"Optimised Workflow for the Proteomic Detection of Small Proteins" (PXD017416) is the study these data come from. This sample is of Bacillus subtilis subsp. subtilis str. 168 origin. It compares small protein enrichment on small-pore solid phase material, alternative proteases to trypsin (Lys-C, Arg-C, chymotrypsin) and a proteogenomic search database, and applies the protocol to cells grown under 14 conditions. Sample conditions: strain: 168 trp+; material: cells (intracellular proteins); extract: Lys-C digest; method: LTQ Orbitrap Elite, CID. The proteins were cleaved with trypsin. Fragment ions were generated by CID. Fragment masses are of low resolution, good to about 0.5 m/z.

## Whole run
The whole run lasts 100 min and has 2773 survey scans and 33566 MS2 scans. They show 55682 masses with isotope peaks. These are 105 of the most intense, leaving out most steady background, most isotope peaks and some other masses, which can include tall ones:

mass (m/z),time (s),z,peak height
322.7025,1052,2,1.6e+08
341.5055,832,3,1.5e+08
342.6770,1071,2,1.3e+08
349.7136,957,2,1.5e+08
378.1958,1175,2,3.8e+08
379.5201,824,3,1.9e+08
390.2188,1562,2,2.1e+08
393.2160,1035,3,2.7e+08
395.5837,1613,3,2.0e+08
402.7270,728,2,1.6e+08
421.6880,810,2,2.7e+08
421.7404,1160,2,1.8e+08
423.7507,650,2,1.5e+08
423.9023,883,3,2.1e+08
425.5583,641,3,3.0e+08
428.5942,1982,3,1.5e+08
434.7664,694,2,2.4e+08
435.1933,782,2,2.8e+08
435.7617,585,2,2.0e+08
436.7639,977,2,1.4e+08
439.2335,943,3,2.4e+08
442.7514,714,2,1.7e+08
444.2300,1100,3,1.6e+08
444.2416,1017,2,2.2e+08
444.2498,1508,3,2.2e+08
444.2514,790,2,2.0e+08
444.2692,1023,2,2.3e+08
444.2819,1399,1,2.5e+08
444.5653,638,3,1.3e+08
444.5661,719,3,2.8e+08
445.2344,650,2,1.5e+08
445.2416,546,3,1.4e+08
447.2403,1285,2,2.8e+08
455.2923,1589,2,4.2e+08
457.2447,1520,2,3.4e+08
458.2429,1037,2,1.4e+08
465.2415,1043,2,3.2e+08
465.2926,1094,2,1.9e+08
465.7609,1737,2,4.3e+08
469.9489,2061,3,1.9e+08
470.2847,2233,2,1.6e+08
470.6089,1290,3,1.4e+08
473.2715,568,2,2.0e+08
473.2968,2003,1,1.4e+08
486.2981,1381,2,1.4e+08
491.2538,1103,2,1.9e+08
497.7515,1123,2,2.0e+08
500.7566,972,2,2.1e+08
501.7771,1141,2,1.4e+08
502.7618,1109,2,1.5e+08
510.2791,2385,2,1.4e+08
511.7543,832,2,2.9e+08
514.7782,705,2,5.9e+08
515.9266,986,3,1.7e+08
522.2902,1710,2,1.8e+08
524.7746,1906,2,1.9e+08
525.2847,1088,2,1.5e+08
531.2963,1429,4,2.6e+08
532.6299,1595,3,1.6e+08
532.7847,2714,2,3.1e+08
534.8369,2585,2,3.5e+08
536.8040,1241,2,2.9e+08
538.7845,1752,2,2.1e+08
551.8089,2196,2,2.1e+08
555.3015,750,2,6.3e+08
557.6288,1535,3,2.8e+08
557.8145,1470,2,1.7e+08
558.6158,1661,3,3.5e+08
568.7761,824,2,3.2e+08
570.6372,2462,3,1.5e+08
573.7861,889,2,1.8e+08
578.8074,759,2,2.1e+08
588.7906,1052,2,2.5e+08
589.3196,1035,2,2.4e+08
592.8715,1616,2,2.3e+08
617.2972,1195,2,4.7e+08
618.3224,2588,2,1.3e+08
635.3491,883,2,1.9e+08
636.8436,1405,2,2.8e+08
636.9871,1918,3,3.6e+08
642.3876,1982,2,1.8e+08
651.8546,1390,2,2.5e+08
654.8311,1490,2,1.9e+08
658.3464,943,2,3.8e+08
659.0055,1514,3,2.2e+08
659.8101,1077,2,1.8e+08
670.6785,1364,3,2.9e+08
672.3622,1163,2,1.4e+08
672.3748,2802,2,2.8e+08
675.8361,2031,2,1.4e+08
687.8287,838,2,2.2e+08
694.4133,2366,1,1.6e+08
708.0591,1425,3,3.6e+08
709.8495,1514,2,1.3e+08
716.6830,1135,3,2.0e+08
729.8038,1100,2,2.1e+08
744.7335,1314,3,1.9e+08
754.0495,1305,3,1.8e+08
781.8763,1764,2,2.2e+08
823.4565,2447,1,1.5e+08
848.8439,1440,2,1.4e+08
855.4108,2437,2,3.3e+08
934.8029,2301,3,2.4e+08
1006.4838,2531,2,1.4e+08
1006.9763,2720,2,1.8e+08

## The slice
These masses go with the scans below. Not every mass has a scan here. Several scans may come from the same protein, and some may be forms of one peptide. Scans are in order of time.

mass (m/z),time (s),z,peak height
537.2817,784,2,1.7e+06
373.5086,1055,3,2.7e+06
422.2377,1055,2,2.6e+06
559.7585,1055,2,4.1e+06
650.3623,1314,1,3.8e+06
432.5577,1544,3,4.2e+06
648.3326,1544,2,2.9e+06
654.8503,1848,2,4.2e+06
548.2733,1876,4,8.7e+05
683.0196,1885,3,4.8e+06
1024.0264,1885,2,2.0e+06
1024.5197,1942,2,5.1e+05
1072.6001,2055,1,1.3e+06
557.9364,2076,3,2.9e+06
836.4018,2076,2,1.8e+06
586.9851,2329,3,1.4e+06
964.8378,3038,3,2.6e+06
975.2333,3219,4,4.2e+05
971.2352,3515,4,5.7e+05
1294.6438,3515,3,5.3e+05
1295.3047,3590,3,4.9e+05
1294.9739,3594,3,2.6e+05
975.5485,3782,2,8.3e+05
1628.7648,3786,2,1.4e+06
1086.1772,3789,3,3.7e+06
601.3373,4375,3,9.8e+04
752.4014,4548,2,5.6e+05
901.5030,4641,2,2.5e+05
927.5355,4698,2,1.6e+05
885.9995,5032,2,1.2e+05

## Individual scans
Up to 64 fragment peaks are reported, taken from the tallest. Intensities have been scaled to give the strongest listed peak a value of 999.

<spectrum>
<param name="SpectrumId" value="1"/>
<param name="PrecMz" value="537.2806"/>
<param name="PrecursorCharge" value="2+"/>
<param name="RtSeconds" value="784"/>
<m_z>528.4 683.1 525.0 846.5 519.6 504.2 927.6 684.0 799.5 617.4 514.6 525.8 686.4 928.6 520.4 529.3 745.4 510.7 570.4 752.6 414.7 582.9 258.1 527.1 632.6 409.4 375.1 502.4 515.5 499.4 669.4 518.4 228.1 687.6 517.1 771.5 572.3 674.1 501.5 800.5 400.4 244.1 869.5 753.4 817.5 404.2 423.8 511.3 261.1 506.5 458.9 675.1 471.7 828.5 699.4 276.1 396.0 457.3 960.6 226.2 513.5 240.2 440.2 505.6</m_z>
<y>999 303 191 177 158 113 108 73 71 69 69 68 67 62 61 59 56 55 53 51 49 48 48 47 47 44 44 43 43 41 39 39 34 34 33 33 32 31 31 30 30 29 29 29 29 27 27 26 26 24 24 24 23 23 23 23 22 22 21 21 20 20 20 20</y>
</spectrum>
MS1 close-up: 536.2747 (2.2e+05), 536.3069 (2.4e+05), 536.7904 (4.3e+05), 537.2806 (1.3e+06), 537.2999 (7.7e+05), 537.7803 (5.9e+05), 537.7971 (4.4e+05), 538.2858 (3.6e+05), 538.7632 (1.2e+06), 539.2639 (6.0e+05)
Annotated peaks:
ion	m/z
parent-H2O++	528.4
y(7)	846.5
y(4)	504.2
b(8)	927.6
y(5)	617.4
b(8) iso1	928.6
y(6)	745.4
b(5)	570.4
y(3)	375.1
b(2)	228.1
y(2)	261.1
y(7)-H2O	828.5
b(6)	699.4
b(4)	457.3
y(8)	960.6
b(4)-NH3	440.2
Assignment: INTQIENNK - 0.99
From: Uncharacterized protein YrzA (yrzA, O32030)

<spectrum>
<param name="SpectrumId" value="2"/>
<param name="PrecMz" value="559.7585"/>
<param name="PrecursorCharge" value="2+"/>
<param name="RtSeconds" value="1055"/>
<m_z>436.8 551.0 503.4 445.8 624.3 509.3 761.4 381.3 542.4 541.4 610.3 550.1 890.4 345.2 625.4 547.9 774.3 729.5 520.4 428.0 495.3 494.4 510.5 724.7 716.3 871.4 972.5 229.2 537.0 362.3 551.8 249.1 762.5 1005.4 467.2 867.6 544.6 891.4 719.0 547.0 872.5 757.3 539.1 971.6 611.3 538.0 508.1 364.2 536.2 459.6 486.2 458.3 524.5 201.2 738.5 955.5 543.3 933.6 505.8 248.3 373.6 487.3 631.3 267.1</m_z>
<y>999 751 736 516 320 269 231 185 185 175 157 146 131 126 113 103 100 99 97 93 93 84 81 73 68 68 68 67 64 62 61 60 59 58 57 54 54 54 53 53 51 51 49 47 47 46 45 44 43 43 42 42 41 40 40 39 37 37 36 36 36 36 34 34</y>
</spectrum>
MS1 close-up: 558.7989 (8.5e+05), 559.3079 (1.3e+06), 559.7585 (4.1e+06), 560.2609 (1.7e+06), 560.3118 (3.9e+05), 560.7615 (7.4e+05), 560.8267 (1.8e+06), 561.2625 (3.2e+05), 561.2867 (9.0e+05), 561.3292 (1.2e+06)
Annotated peaks:
ion	m/z
parent-H2O++	551.0
y(8)++	503.4
y(7)++	445.8
y(5)	624.3
y(4)	509.3
y(6)	761.4
y(6)++	381.3
b(5)	610.3
y(7)	890.4
y(3)-NH3	345.2
y(5) iso1	625.4
b(4)	495.3
y(8)-H2O++	494.4
b(7)	871.4
b(8)	972.5
b(2)	229.2
y(3)	362.3
y(6) iso1	762.5
y(8)	1005.4
a(4)	467.2
y(7) iso1	891.4
b(6)	757.3
b(5) iso1	611.3
a(2)	201.2
Assignment: IDEHDFNTK - 0.99
From: Translation initiation factor IF-3 (infC, P55872)

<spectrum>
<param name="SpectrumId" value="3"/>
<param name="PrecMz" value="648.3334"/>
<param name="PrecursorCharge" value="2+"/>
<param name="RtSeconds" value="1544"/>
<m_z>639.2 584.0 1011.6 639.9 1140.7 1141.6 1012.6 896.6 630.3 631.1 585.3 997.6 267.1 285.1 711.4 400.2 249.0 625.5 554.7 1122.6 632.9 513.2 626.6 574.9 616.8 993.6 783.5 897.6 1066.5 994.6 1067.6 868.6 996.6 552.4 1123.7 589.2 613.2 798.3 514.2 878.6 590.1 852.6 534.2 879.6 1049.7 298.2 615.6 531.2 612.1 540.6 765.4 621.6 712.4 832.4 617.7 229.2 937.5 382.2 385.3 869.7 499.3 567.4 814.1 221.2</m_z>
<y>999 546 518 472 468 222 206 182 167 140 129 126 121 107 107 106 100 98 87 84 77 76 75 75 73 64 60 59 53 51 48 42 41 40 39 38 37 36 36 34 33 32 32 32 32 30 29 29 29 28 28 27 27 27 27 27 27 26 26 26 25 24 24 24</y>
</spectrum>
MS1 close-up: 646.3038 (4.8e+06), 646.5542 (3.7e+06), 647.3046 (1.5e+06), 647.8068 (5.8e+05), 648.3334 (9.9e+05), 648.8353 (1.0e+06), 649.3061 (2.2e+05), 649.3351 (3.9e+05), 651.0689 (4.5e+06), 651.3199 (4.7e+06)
Annotated peaks:
ion	m/z
parent-H2O++	639.2
y(10)++	584.0
b(9)	1011.6
b(10)	1140.7
b(10) iso1	1141.6
b(9) iso1	1012.6
b(8)	896.6
b(5)	585.3
y(2)-H2O	267.1
y(2)	285.1
y(6)	711.4
y(3)	400.2
b(10)-H2O	1122.6
y(4)	513.2
b(9)-H2O	993.6
b(7)	783.5
b(8) iso1	897.6
a(8)	868.6
y(7)	798.3
y(4) iso1	514.2
b(8)-H2O	878.6
y(9)-H2O	1049.7
b(7)-H2O	765.4
y(6) iso1	712.4
b(2)	229.2
y(3)-H2O	382.2
b(3)	385.3
b(5)-H2O	567.4
Assignment: EVRLSPTIDEH - 0.99
From: Translation initiation factor IF-3 (infC, P55872)

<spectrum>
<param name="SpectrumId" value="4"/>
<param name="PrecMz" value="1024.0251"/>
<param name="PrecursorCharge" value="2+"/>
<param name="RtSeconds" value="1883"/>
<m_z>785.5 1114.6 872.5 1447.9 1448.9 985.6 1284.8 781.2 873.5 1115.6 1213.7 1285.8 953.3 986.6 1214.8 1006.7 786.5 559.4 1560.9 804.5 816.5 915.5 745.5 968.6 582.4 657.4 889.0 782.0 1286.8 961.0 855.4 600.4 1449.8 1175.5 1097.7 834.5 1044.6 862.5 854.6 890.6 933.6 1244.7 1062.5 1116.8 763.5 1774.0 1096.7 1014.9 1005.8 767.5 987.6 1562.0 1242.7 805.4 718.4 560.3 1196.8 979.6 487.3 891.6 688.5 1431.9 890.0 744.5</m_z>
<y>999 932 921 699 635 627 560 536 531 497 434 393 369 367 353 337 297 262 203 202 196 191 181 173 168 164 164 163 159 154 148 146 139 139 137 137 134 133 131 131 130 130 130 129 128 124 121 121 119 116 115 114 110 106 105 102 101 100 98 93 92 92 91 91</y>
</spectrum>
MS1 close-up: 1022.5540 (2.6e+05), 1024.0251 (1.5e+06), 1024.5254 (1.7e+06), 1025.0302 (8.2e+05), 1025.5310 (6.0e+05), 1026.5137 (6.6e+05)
Annotated peaks:
ion	m/z
y(6)	785.5
y(9)	1114.6
y(7)	872.5
y(12)	1447.9
y(12) iso1	1448.9
y(8)	985.6
y(11)	1284.8
y(13)++	781.2
y(7) iso1	873.5
y(9) iso1	1115.6
y(10)	1213.7
y(11) iso1	1285.8
y(17)++	953.3
y(8) iso1	986.6
y(10) iso1	1214.8
y(6) iso1	786.5
y(4)	559.4
y(13)	1560.9
b(9)-H2O	816.5
b(10)-H2O	915.5
b(8)-H2O	745.5
y(8)-NH3	968.6
b(7)-H2O	582.4
y(15)++	889.0
y(7)-NH3	855.4
b(7)	600.4
b(12)	1175.5
b(9)	834.5
b(11)-H2O	1044.6
y(7)-H2O	854.6
b(10)	933.6
b(13)-H2O	1244.7
b(11)	1062.5
b(8)	763.5
parent-H2O++	1014.9
y(6)-H2O	767.5
y(13) iso1	1562.0
y(4) iso1	560.3
b(6)	487.3
y(5)	688.5
Assignment: AAGATDIYAVELSPERQQK - 0.99
From: (R,R)-butanediol dehydrogenase (bdhA, O34788)

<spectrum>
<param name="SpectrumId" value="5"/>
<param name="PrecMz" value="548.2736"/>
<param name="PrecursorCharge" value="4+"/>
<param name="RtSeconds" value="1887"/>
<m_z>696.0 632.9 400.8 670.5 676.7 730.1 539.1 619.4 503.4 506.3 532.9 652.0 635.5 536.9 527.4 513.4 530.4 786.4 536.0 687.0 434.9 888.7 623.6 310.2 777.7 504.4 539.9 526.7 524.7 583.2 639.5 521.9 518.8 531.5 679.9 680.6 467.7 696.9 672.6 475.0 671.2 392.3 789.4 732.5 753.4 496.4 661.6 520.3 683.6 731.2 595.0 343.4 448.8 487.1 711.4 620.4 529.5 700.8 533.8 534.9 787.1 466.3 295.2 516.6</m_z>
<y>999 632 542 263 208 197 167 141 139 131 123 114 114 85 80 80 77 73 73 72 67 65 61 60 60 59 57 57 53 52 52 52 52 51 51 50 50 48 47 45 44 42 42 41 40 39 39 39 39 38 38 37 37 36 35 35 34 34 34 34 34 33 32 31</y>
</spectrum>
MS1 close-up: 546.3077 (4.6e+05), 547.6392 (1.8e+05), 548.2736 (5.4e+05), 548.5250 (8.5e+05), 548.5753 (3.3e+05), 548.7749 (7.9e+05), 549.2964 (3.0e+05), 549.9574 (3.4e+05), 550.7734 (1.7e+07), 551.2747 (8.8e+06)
Annotated peaks:
ion	m/z
b(12)++	696.0
b(16)+++	632.9
y(6)++	400.8
b(17)+++	670.5
y(12)++	730.1
b(5)	619.4
b(4)	506.3
y(10)++	652.0
b(9)++	513.4
b(8)	888.7
b(7)	789.4
b(6)	732.5
b(5) iso1	620.4
y(2)	295.2
Assignment: REGYIIGVHYSDDRPHLY - 0.99
From: Uncharacterized protein YjcQ (yjcQ, O31639)

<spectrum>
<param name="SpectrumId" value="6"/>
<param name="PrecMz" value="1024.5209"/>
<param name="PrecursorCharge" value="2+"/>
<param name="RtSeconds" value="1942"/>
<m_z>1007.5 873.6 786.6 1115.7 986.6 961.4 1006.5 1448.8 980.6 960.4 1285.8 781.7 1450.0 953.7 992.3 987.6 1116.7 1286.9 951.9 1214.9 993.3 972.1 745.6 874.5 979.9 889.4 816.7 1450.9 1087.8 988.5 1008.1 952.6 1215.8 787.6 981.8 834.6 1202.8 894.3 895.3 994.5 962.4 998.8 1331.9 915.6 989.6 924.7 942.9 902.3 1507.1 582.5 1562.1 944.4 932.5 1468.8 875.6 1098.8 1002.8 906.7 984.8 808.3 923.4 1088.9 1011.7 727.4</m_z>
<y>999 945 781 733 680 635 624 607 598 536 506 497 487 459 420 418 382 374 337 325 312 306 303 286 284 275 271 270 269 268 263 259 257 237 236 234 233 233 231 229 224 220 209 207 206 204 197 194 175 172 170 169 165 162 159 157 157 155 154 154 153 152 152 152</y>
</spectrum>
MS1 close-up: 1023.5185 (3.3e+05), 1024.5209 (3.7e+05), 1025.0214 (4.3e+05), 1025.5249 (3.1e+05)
Annotated peaks:
ion	m/z
y(7)	873.6
y(6)	786.6
y(9)	1115.7
y(8)	986.6
y(12)	1448.8
y(11)	1285.8
y(13)++	781.7
y(12) iso1	1450.0
y(17)++	953.7
y(8) iso1	987.6
y(9) iso1	1116.7
y(11) iso1	1286.9
y(10)	1214.9
b(8)-H2O	745.6
y(7) iso1	874.5
y(10) iso1	1215.8
y(6) iso1	787.6
b(9)	834.6
b(10)-H2O	915.6
b(7)-H2O	582.5
y(13)	1562.1
Assignment: AAGATDIYAVELSPERQ[+0.9840]QK - 0.50; alternatively AAGATDIYAVELSPERQQ[+0.9840]K - 0.45
The peaks do not settle the modification site.
From: (R,R)-butanediol dehydrogenase (bdhA, O34788)

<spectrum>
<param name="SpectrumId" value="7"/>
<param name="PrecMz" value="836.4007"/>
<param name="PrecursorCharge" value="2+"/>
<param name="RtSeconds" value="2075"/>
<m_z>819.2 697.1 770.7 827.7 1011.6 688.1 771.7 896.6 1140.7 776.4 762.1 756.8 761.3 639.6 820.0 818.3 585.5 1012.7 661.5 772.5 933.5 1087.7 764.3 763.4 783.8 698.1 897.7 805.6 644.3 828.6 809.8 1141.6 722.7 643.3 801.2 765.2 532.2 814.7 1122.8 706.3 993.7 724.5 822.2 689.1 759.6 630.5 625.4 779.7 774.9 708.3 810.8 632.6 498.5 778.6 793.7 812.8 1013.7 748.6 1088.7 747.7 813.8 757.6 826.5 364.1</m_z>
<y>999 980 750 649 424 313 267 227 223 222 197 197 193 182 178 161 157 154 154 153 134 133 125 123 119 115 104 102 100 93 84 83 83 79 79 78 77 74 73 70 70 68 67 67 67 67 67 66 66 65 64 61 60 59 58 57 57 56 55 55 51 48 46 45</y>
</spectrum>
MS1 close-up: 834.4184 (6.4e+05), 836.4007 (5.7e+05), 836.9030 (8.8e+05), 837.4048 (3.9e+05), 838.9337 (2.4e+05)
Compared with scan 3, the neutral mass is about 376.13 Da heavier. Shared peaks include scan 3's b(5), b(7), b(8), b(9) and b(10). Shifted by that mass: scan 3's y(2) to 661.5 (y(5) here), y(3) to 776.4 (y(6) here), y(6) to 1087.7 (y(9) here).
Annotated peaks:
ion	m/z
b(12)++	697.1
b(13)++	770.7
parent-H2O++	827.7
b(9)	1011.6
b(8)	896.6
b(10)	1140.7
y(6)	776.4
b(11)++	639.6
b(5)	585.5
b(9) iso1	1012.7
y(5)	661.5
y(9)	1087.7
b(7)	783.8
b(8) iso1	897.7
y(5)-NH3 or y(11)++	644.3
b(10) iso1	1141.6
y(12)++	722.7
y(5)-H2O	643.3
y(4)	532.2
b(10)-H2O	1122.8
b(9)-H2O	993.7
b(4)	498.5
y(9) iso1	1088.7
Assignment: EVRLSPTIDEHDFN - 0.99
From: Translation initiation factor IF-3 (infC, P55872)

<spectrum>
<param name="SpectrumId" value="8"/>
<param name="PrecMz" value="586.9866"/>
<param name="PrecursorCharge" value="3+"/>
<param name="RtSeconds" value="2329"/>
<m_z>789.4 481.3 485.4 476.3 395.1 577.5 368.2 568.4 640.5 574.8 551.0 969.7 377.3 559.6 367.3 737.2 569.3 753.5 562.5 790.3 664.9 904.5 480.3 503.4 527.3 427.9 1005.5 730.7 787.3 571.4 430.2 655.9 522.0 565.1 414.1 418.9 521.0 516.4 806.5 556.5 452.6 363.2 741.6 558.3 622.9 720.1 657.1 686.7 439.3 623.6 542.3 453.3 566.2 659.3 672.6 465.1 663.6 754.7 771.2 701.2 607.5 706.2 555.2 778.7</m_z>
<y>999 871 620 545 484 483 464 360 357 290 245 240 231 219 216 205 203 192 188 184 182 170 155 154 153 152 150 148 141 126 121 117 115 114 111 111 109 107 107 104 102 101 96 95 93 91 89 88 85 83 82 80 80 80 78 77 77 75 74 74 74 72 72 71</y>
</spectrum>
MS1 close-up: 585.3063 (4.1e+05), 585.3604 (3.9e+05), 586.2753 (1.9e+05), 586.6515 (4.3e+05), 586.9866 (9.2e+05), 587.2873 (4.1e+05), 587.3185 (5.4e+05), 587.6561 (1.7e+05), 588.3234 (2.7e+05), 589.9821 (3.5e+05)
Annotated peaks:
ion	m/z
y(7)	789.4
b(9)++	485.4
y(5)	577.5
b(6)	640.5
b(9)	969.7
b(7)	753.5
y(7) iso1	790.3
y(8)	904.5
y(9)++	503.4
b(5)	527.3
b(8)++	427.9
y(9)	1005.5
y(4)	430.2
b(15)++	806.5
b(7) iso1	754.7
y(11)-H2O++	607.5
Assignment: TRGVIILTDPDFPGEK with an M+1 precursor - 0.99
From: Ribonuclease M5 (rnmV, P37547)

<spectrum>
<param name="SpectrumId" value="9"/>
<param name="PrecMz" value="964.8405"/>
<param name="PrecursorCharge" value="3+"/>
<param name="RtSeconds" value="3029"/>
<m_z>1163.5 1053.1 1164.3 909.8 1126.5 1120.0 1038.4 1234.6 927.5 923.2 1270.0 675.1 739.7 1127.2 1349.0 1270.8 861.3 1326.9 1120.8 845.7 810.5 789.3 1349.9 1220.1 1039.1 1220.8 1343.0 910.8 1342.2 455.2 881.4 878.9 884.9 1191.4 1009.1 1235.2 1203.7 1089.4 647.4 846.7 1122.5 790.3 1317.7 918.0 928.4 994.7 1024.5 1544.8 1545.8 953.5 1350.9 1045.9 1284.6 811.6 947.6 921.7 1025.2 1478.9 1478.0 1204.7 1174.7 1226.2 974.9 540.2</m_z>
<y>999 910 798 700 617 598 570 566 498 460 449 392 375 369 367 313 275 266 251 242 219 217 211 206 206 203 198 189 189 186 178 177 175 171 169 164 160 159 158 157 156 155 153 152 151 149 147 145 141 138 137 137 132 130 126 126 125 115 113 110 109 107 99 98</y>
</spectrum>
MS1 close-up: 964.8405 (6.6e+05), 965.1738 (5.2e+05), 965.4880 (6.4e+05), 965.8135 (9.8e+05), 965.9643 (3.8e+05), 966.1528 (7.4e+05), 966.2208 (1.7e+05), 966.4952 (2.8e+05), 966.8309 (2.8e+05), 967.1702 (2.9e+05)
Annotated peaks:
ion	m/z
y(22)++	1163.5
y(18)++	909.8
y(21)++	1120.0
y(20)++	1038.4
y(26)+++	927.5
y(8)	923.2
y(13)++	675.1
y(14)++	739.7
y(16)++	845.7
y(7)	810.5
y(15)++	789.3
y(23)++	1220.1
b(4)	455.2
y(17)++	881.4
y(6)	647.4
y(9)	994.7
b(14)	1544.8
b(14) iso1	1545.8
y(24)++	1284.6
y(7) iso1	811.6
a(5)	540.2
Assignment: LPDELSYEQGALVEPSAVALYAVRSSK - 0.99
From: (R,R)-butanediol dehydrogenase (bdhA, O34788)

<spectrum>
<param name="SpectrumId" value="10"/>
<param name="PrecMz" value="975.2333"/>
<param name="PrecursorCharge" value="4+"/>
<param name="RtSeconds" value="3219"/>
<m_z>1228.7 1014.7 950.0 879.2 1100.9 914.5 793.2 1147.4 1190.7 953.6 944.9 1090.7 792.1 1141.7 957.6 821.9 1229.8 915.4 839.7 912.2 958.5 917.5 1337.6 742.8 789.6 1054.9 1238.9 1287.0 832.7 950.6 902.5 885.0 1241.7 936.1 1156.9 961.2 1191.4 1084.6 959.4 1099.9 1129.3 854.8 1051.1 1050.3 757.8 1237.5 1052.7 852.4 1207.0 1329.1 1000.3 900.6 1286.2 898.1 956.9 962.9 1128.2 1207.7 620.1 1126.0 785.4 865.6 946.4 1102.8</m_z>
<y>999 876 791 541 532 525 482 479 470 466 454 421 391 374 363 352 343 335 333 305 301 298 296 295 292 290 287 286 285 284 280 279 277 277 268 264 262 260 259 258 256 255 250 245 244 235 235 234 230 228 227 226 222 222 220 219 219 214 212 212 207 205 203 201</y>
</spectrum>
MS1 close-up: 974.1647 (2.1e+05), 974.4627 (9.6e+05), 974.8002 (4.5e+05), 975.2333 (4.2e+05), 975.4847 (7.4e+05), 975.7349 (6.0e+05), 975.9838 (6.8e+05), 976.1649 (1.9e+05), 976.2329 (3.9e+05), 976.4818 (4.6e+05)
Annotated peaks:
ion	m/z
y(17)++	1014.7
y(16)++	950.0
y(14)++	879.2
y(19)++	1100.9
y(15)++	914.5
y(31)+++	1190.7
y(9)	1141.7
b(11) or b(23)++	1241.7
b(17)++	936.1
y(18)++	1050.3
y(23)++	1329.1
b(16)++	900.6
b(14)++	785.4
Assignment: SQLMGIITRLQSLQETAEAANEPM[+15.9949]QRYFEVNGEK - 0.99
From: Uncharacterized protein YkuJ (ykuJ, O34588)

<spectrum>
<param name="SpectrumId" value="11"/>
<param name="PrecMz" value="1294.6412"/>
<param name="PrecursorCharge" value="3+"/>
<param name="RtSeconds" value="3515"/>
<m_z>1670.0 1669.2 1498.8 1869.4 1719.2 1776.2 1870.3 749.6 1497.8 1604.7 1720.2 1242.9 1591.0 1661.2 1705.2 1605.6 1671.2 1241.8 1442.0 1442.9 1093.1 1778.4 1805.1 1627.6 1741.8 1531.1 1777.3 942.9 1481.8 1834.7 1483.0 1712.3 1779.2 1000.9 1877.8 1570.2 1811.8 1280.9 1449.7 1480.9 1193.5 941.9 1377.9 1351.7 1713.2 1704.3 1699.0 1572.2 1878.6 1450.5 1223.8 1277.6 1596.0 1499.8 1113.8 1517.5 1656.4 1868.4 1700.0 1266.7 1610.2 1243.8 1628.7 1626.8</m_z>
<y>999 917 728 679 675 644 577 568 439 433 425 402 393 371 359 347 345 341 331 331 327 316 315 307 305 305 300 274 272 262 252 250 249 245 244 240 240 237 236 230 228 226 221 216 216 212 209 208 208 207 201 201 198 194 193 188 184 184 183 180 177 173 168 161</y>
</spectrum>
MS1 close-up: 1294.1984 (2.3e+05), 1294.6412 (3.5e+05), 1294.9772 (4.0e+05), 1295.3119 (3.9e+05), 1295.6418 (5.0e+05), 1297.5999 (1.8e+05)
Annotated peaks:
ion	m/z
b(29)++	1669.2
y(12)++	749.6
y(12)	1497.8
b(28)++	1604.7
b(11) or b(23)++	1241.8
y(25)++ or b(13)	1442.0
b(27)++	1531.1
y(30)++	1712.3
b(18)++	1000.9
y(27)++ or b(14)	1570.2
y(15)	1811.8
b(26)++	1449.7
b(22)++	1193.5
y(16)++	941.9
b(15)	1699.0
b(11)-H2O	1223.8
y(22)++	1277.6
b(10)	1113.8
b(33)++	1868.4
b(15) iso1	1700.0
y(13)	1626.8
Assignment: SQLMGIITRLQSLQETAEAANEPMQRYFEVNGEK - 0.99
From: Uncharacterized protein YkuJ (ykuJ, O34588)

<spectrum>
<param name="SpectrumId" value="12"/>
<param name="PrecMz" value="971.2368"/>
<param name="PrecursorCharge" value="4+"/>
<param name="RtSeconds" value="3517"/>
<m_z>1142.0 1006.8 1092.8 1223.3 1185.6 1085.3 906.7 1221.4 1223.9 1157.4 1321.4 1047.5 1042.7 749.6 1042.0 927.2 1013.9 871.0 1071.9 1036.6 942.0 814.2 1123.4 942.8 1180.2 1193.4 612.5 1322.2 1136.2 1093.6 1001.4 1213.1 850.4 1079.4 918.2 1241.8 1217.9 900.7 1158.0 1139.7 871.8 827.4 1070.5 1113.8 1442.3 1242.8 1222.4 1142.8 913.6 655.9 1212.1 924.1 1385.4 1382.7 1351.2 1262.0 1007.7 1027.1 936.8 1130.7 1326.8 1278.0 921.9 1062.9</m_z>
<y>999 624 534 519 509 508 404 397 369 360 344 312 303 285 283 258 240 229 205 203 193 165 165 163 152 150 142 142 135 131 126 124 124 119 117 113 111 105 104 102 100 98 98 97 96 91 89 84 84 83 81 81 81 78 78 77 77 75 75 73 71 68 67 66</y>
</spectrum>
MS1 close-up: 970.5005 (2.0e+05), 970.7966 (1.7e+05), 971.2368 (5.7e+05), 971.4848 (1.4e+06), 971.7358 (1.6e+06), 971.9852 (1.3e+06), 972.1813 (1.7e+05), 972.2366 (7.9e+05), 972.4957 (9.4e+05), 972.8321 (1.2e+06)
Same neutral mass as scan 11, in a different charge state and at about the same time. Shared peaks include that scan's b(10), b(22)++, y(12)++, y(16)++ and y(22)++.
Annotated peaks:
ion	m/z
y(17)++	1006.8
y(19)++	1092.8
y(32)+++	1223.3
y(31)+++	1185.6
y(15)++	906.7
y(21)++	1221.4
y(20)++	1157.4
y(23)++	1321.4
y(27)+++	1047.5
y(12)++	749.6
y(18)++	1042.0
b(17)-H2O++	927.2
y(14)++	871.0
b(20)++	1071.9
y(16)++	942.0
b(22)++	1193.4
b(23)++ or b(11)	1241.8
b(16)++	900.7
b(8)-NH3	827.4
b(10)	1113.8
y(24)+++	924.1
y(24)++	1385.4
y(11)-H2O	1382.7
b(19)-H2O++	1027.1
y(22)++	1278.0
Assignment: SQLMGIITRLQSLQETAEAANEPMQRYFEVNGEK - 0.99
From: Uncharacterized protein YkuJ (ykuJ, O34588)

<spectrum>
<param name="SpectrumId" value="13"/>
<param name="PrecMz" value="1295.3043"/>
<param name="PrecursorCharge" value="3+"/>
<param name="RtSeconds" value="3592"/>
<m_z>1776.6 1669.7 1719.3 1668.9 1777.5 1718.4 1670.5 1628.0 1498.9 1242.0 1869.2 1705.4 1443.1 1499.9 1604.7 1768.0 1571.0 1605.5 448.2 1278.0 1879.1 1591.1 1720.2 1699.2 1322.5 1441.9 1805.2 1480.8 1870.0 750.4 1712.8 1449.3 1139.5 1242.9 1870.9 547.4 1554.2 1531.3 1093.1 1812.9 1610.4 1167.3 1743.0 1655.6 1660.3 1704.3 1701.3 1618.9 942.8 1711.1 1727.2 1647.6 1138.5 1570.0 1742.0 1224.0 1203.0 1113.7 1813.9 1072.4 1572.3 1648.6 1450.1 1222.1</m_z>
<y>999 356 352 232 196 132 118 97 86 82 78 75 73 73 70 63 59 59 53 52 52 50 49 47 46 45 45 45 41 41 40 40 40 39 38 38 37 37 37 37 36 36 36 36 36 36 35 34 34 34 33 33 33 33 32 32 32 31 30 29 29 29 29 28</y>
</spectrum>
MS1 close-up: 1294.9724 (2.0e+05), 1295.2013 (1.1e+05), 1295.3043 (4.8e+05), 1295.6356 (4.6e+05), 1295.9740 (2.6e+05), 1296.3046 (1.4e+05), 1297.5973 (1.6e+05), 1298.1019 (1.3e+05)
Annotated peaks:
ion	m/z
b(29)++	1668.9
b(30)++	1718.4
y(13)	1628.0
y(12)	1498.9
b(23)++ or b(11)	1242.0
b(33)++	1869.2
y(12) iso1	1499.9
b(28)++	1604.7
y(27)++	1571.0
b(15)	1699.2
b(13)	1441.9
y(12)-H2O	1480.8
y(30)++	1712.8
b(26)++	1449.3
y(5)	547.4
y(19)++	1093.1
y(15)	1812.9
y(14) iso1	1743.0
y(16)++	942.8
b(14)	1570.0
y(14)	1742.0
b(10)	1113.7
y(15) iso1	1813.9
Assignment: SQLMGIITRLQSLQETAEAANEPMQRYFEVN[+0.9840]GEK with an M+1 precursor - 0.50; alternatively SQLMGIITRLQSLQETAEAANEPMQ[+0.9840]RYFEVN[+0.9840]GEK - 0.30
The 1 Da shift has two readings: isotope or deamidation.
From: Uncharacterized protein YkuJ (ykuJ, O34588), if the peptide is right

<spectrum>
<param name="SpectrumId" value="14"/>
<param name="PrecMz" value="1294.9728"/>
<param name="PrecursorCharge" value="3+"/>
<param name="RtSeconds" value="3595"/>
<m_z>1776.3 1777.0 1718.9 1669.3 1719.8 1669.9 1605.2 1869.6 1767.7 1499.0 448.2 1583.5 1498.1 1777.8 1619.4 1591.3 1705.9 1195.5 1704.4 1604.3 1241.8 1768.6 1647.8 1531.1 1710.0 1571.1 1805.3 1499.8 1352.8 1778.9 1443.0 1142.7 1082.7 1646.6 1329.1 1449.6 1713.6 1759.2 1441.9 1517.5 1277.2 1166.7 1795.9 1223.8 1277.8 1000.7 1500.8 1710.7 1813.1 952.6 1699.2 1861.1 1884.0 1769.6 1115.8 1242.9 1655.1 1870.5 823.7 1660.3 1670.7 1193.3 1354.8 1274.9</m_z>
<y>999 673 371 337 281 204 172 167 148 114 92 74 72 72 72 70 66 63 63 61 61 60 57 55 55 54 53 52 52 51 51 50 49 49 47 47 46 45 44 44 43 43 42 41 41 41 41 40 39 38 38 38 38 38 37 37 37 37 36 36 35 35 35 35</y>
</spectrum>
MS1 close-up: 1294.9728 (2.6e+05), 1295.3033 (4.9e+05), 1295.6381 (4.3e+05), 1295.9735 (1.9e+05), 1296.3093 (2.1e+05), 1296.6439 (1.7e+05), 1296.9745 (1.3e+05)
Against scan 11, this peptide measures about 0.99 Da heavier. Recurring here: scan 11's b(22)++, b(27)++, b(28)++ and b(29)++.
Annotated peaks:
ion	m/z
b(31)++	1776.3
b(29)++	1669.3
y(12)	1499.0
y(4)	448.2
b(28)++	1604.3
b(27)++	1531.1
y(12) iso1	1499.8
y(9)	1142.7
b(13)	1441.9
b(11)-H2O	1223.8
y(16)	1884.0
b(22)++	1193.3
Assignment: SQLMGIITRLQSLQETAEAANEPMQRYFEVN[+0.9840]GEK - 0.60; alternatively SQLMGIITRLQSLQETAEAANEPMQR[+0.9840]YFEVNGEK - 0.10; alternatively SQLMGIITRLQSLQETAEAANEPMQ[+0.9840]RYFEVNGEK - 0.10
The peaks do not settle the modification site.
From: Uncharacterized protein YkuJ (ykuJ, O34588), if the peptide is right

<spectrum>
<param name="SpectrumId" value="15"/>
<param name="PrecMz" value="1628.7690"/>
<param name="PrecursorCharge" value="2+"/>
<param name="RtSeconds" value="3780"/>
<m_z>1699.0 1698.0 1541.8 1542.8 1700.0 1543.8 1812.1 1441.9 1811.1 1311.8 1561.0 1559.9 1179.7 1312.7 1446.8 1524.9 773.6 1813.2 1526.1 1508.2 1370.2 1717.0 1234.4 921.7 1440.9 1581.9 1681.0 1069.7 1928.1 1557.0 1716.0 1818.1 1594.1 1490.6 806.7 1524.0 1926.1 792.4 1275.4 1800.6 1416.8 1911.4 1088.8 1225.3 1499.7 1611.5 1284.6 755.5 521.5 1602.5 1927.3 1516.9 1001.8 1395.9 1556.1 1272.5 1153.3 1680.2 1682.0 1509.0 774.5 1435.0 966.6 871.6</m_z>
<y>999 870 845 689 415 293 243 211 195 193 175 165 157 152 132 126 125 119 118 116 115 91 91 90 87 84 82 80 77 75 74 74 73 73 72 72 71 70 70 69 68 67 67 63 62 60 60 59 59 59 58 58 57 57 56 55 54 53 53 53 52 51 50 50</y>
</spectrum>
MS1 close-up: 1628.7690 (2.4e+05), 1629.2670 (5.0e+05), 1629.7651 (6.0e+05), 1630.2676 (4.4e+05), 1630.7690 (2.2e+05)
Annotated peaks:
ion	m/z
b(16)-NH3	1699.0
y(15)	1698.0
y(13)	1541.8
y(13) iso1	1542.8
b(16)-NH3 iso1	1700.0
y(16) iso1	1812.1
y(16)	1811.1
y(11)	1311.8
b(14) iso1	1561.0
b(14)	1559.9
y(10)-NH3	1179.7
y(11) iso1	1312.7
b(13)	1446.8
y(13)-NH3	1524.9
b(7)-H2O	773.6
y(13)-NH3 iso1	1526.1
y(27)++	1508.2
b(16) iso1	1717.0
y(8)	921.7
y(12)	1440.9
b(18)-H2O	1928.1
b(16)	1716.0
y(7)	806.7
y(13)-H2O	1524.0
y(17)	1926.1
b(10)	1088.8
y(4)	521.5
y(17) iso1	1927.3
b(9)	1001.8
b(8)-NH3	871.6
Assignment: EIFEGNTPLSENDIGVTEDQFDDAVNFLK - 0.90
From: Uncharacterized protein YjcQ (yjcQ, O31639)

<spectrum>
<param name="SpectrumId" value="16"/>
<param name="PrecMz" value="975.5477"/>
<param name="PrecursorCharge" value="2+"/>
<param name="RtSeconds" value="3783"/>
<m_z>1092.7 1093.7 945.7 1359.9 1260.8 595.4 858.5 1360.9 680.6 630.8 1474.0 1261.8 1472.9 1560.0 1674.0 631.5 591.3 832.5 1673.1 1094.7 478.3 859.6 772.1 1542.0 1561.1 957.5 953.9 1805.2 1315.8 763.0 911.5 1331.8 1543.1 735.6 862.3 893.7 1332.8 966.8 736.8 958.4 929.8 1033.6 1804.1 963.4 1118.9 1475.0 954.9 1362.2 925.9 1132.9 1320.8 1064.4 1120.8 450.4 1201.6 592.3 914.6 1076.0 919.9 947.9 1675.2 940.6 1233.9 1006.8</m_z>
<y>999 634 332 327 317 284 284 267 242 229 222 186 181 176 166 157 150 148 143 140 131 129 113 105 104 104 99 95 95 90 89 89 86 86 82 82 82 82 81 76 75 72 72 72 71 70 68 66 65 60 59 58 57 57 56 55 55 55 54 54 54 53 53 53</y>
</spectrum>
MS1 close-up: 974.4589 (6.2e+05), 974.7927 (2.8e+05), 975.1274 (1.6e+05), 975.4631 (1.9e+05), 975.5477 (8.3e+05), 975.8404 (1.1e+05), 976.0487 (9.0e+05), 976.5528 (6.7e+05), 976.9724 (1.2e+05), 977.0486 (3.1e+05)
Annotated peaks:
ion	m/z
b(9)	1092.7
b(9) iso1	1093.7
b(8)	945.7
b(12)	1359.9
b(11)	1260.8
b(10)++	595.4
y(8)	858.5
b(12) iso1	1360.9
b(12)++	680.6
b(11) iso1	1261.8
b(13)	1472.9
b(14)	1560.0
b(15) iso1	1674.0
y(5)	591.3
b(7)	832.5
b(15)	1673.1
y(4)	478.3
y(8) iso1	859.6
b(14)-H2O	1542.0
b(14) iso1	1561.1
b(16) iso1	1805.2
a(12)	1331.8
b(14)-H2O iso1	1543.1
y(15)++	862.3
parent-H2O++	966.8
b(16)	1804.1
y(10)	1118.9
y(5) iso1	592.3
y(11)	1233.9
Assignment: [+57.0215]-GIIGYRDIFPAVLSLMK - 0.60
From: (R,R)-butanediol dehydrogenase (bdhA, O34788), if the peptide is right

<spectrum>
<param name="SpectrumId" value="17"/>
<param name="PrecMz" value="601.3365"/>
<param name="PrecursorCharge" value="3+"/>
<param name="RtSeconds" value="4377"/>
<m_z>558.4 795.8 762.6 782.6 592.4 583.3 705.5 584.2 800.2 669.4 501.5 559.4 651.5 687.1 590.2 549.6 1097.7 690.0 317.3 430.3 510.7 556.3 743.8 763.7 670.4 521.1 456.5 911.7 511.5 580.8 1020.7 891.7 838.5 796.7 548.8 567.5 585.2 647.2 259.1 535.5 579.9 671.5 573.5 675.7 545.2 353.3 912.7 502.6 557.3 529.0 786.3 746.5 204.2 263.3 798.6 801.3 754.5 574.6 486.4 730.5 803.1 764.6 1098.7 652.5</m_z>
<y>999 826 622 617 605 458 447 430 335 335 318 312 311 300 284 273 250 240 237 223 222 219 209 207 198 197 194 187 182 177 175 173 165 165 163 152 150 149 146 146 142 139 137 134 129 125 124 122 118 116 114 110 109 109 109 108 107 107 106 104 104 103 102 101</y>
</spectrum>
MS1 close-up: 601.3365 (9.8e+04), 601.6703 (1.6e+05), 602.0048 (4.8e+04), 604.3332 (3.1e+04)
Annotated peaks: nothing assigned
Assignment: not identified

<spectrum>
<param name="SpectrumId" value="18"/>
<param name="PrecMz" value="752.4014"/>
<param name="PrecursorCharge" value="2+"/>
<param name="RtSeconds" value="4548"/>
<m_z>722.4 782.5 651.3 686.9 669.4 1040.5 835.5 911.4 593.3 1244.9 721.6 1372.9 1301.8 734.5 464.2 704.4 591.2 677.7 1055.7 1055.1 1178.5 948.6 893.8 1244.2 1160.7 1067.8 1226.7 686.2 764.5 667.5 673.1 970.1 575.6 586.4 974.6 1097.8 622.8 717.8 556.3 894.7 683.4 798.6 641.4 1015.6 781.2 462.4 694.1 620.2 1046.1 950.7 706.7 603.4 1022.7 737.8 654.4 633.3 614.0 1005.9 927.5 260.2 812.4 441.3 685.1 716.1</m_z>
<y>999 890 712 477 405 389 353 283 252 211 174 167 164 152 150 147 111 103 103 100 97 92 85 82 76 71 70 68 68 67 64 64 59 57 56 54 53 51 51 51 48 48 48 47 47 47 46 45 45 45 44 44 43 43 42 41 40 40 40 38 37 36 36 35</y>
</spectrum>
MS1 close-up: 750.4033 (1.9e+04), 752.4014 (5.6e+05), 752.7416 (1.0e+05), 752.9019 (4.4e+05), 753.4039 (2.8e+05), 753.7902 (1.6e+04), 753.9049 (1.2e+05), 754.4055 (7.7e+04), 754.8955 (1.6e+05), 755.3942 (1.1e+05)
Annotated peaks:
ion	m/z
y(7)	722.4
b(7)	782.5
b(6)-H2O	651.3
b(6)	669.4
b(9)	1040.5
y(8)	835.5
b(8)	911.4
y(6)	593.3
b(11)	1244.9
b(12)	1301.8
y(5)	464.2
y(7)-H2O	704.4
y(11)	1178.5
y(9)	948.6
y(11)-H2O	1160.7
b(11)-H2O	1226.7
b(7)-H2O	764.5
b(10)	1097.8
b(5)	556.3
a(6)	641.4
b(9)-H2O	1022.7
y(3)	260.2
b(4)	441.3
Assignment: IVLDDLIEEGFGAL - 0.99
From: (R,R)-butanediol dehydrogenase (bdhA, O34788)

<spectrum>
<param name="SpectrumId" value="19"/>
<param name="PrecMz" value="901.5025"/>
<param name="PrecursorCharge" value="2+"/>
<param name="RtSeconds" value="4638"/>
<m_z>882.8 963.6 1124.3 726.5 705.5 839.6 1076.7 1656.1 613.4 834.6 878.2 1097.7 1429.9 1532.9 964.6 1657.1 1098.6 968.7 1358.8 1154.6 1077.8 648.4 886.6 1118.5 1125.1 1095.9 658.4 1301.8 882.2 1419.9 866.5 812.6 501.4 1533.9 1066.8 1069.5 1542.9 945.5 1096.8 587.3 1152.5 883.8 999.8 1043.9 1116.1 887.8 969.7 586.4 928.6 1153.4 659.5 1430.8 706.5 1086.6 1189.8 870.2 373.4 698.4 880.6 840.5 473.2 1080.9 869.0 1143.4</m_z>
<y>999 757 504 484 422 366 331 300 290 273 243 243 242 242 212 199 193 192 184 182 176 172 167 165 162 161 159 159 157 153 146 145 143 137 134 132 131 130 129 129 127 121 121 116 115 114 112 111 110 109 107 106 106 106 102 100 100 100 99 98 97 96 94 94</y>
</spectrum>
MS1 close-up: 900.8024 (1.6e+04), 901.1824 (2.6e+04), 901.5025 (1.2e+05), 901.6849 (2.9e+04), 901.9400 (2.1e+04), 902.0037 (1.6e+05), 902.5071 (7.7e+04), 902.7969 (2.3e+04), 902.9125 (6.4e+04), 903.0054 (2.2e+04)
Annotated peaks:
ion	m/z
y(9)	963.6
b(6)	726.5
y(7)	705.5
b(7)	839.6
y(10)	1076.7
b(15)	1656.1
b(5)	613.4
y(8)	834.6
b(9)	1097.7
b(13)	1429.9
y(14)	1532.9
y(9) iso1	964.6
b(15) iso1	1657.1
b(9) iso1	1098.6
b(8)	968.7
b(12)	1358.8
b(10)	1154.6
y(10) iso1	1077.8
y(6)	648.4
b(11)	1301.8
y(13)	1419.9
y(5)	501.4
y(14) iso1	1533.9
b(14)	1542.9
b(8) iso1	969.7
b(13) iso1	1430.8
y(7) iso1	706.5
y(11)	1189.8
y(3)	373.4
b(7) iso1	840.5
Assignment: [+57.0215]-IVLDDLIEEGFGALIK - 0.75
From: (R,R)-butanediol dehydrogenase (bdhA, O34788), if the peptide is right

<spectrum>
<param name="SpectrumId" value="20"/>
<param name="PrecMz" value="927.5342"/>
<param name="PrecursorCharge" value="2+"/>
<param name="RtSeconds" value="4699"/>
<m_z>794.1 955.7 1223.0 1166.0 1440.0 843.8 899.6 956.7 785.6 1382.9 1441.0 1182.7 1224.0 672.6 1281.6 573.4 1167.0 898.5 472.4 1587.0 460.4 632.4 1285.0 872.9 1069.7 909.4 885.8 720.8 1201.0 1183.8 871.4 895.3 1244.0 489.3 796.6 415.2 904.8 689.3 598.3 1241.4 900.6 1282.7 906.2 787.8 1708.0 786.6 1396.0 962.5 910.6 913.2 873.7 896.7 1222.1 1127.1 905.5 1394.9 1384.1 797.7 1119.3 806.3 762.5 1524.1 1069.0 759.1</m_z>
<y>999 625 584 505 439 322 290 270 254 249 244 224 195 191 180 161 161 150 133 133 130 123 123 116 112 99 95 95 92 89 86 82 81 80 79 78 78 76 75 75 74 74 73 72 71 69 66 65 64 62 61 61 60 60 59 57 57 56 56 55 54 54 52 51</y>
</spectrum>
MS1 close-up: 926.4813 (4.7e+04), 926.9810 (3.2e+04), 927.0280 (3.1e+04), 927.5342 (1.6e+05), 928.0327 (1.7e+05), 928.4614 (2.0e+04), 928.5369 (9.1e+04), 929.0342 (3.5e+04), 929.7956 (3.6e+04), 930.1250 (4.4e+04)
Annotated peaks:
ion	m/z
y(15)++	794.1
y(9)	955.7
y(12)	1223.0
y(11)	1166.0
y(14)	1440.0
y(16)++	843.8
b(9)	899.6
y(7)	785.6
y(13)	1382.9
y(14) iso1	1441.0
b(12)	1182.7
y(12) iso1	1224.0
y(6)	672.6
b(13)	1281.6
y(5)	573.4
y(11) iso1	1167.0
y(8)	898.5
b(5)	472.4
y(15)	1587.0
y(4)	460.4
b(6)	632.4
b(11)	1069.7
y(14)++	720.8
b(12) iso1	1183.8
b(4)	415.2
b(7)	689.3
b(9) iso1	900.6
b(13) iso1	1282.7
b(17)	1708.0
b(14)	1394.9
y(13) iso1	1384.1
b(15)	1524.1
y(10)	1069.0
Assignment: [+26.0157]-AAVFGC[+57.0215]GPIGLLVIEALK - 0.80
From: (R,R)-butanediol dehydrogenase (bdhA, O34788), if the peptide is right

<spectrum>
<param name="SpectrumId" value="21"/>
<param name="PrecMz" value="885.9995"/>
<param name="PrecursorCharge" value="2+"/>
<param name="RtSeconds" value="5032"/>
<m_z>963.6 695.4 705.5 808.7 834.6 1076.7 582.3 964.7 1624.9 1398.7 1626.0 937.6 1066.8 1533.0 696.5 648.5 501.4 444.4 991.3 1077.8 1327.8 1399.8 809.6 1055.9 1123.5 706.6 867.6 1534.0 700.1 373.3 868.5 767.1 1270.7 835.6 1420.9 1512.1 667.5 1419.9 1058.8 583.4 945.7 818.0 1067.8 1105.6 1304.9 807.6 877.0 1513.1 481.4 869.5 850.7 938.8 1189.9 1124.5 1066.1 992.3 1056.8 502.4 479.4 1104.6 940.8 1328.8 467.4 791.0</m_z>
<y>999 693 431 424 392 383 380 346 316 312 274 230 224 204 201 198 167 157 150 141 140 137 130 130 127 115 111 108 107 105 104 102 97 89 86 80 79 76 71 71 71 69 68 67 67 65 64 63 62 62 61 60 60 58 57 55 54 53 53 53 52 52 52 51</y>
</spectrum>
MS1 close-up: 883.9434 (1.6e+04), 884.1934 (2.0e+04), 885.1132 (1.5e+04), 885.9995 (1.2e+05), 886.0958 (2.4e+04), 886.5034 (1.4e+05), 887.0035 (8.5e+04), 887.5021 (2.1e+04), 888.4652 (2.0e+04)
Annotated peaks:
ion	m/z
y(9)	963.6
b(6)	695.4
y(7)	705.5
b(7)	808.7
y(8)	834.6
y(10)	1076.7
b(5)	582.3
y(9) iso1	964.7
b(15)	1624.9
b(13)	1398.7
b(15) iso1	1626.0
b(8)	937.6
b(9)	1066.8
y(14)	1533.0
b(6) iso1	696.5
y(6)	648.5
y(5)	501.4
y(4)	444.4
y(10) iso1	1077.8
b(12)	1327.8
b(13) iso1	1399.8
b(7) iso1	809.6
b(10)	1123.5
y(7) iso1	706.6
y(14) iso1	1534.0
y(3)	373.3
y(14)++	767.1
b(11)	1270.7
y(8) iso1	835.6
a(6)	667.5
y(13)	1419.9
y(10)-H2O	1058.8
b(5) iso1	583.4
y(9)-H2O	945.7
b(9) iso1	1067.8
b(10)-H2O	1105.6
y(12)	1304.9
y(15)-H2O++	807.6
b(8) iso1	938.8
y(11)	1189.9
b(10) iso1	1124.5
y(5) iso1	502.4
b(12) iso1	1328.8
b(4)	467.4
Assignment: [+26.0157]-IVLDDLIEEGFGALIK - 0.90
From: (R,R)-butanediol dehydrogenase (bdhA, O34788)

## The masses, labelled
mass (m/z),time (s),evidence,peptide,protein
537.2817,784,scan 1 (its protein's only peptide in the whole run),INTQIENNK,yrzA (rests on one peptide)
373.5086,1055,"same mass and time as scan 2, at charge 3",IDEHDFNTK,infC
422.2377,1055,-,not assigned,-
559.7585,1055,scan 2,IDEHDFNTK,infC
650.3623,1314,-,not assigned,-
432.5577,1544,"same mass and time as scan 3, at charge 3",EVRLSPTIDEH,infC
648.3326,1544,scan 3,EVRLSPTIDEH,infC
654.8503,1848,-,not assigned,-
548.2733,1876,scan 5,REGYIIGVHYSDDRPHLY,yjcQ
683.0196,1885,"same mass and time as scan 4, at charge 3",AAGATDIYAVELSPERQQK,bdhA
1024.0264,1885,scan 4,AAGATDIYAVELSPERQQK,bdhA
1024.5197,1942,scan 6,AAGATDIYAVELSPERQ[+0.9840]QK (site uncertain),bdhA
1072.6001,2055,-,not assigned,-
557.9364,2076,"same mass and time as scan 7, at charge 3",EVRLSPTIDEHDFN,infC
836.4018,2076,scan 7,EVRLSPTIDEHDFN,infC
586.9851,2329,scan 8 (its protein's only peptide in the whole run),TRGVIILTDPDFPGEK with an M+1 precursor,rnmV (rests on one peptide)
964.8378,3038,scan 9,LPDELSYEQGALVEPSAVALYAVRSSK,bdhA
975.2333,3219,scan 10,SQLMGIITRLQSLQETAEAANEPM[+15.9949]QRYFEVNGEK,ykuJ
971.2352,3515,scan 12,SQLMGIITRLQSLQETAEAANEPMQRYFEVNGEK,ykuJ
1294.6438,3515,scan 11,SQLMGIITRLQSLQETAEAANEPMQRYFEVNGEK,ykuJ
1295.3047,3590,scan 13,SQLMGIITRLQSLQETAEAANEPMQRYFEVN[+0.9840]GEK with an M+1 precursor (uncertain),"ykuJ, if the peptide is right"
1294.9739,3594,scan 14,SQLMGIITRLQSLQETAEAANEPMQRYFEVN[+0.9840]GEK (uncertain),"ykuJ, if the peptide is right"
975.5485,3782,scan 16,[+57.0215]-GIIGYRDIFPAVLSLMK (uncertain),"bdhA, if the peptide is right"
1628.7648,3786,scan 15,EIFEGNTPLSENDIGVTEDQFDDAVNFLK,yjcQ
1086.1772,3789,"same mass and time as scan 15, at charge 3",EIFEGNTPLSENDIGVTEDQFDDAVNFLK,yjcQ
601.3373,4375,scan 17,not assigned,-
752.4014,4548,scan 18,IVLDDLIEEGFGAL,bdhA
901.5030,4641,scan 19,[+57.0215]-IVLDDLIEEGFGALIK (uncertain),"bdhA, if the peptide is right"
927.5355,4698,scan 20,[+26.0157]-AAVFGC[+57.0215]GPIGLLVIEALK (uncertain),"bdhA, if the peptide is right"
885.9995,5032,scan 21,[+26.0157]-IVLDDLIEEGFGALIK,bdhA

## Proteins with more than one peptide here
- Scans 2, 3 and 7: 3 peptides of Translation initiation factor IF-3 (infC, P55872). These scans cover residues 88-103 of its 173 residues.
- Scans 4, 6, 9, 18 and 21: 4 peptides of (R,R)-butanediol dehydrogenase (bdhA, O34788). These scans cover residues 139-165, 190-208 and 319-334 of its 346 residues. Scans 16, 19 and 20 may belong here too.
- Scans 5 and 15: 2 peptides of Uncharacterized protein YjcQ (yjcQ, O31639). These scans cover residues 13-59 of its 94 residues.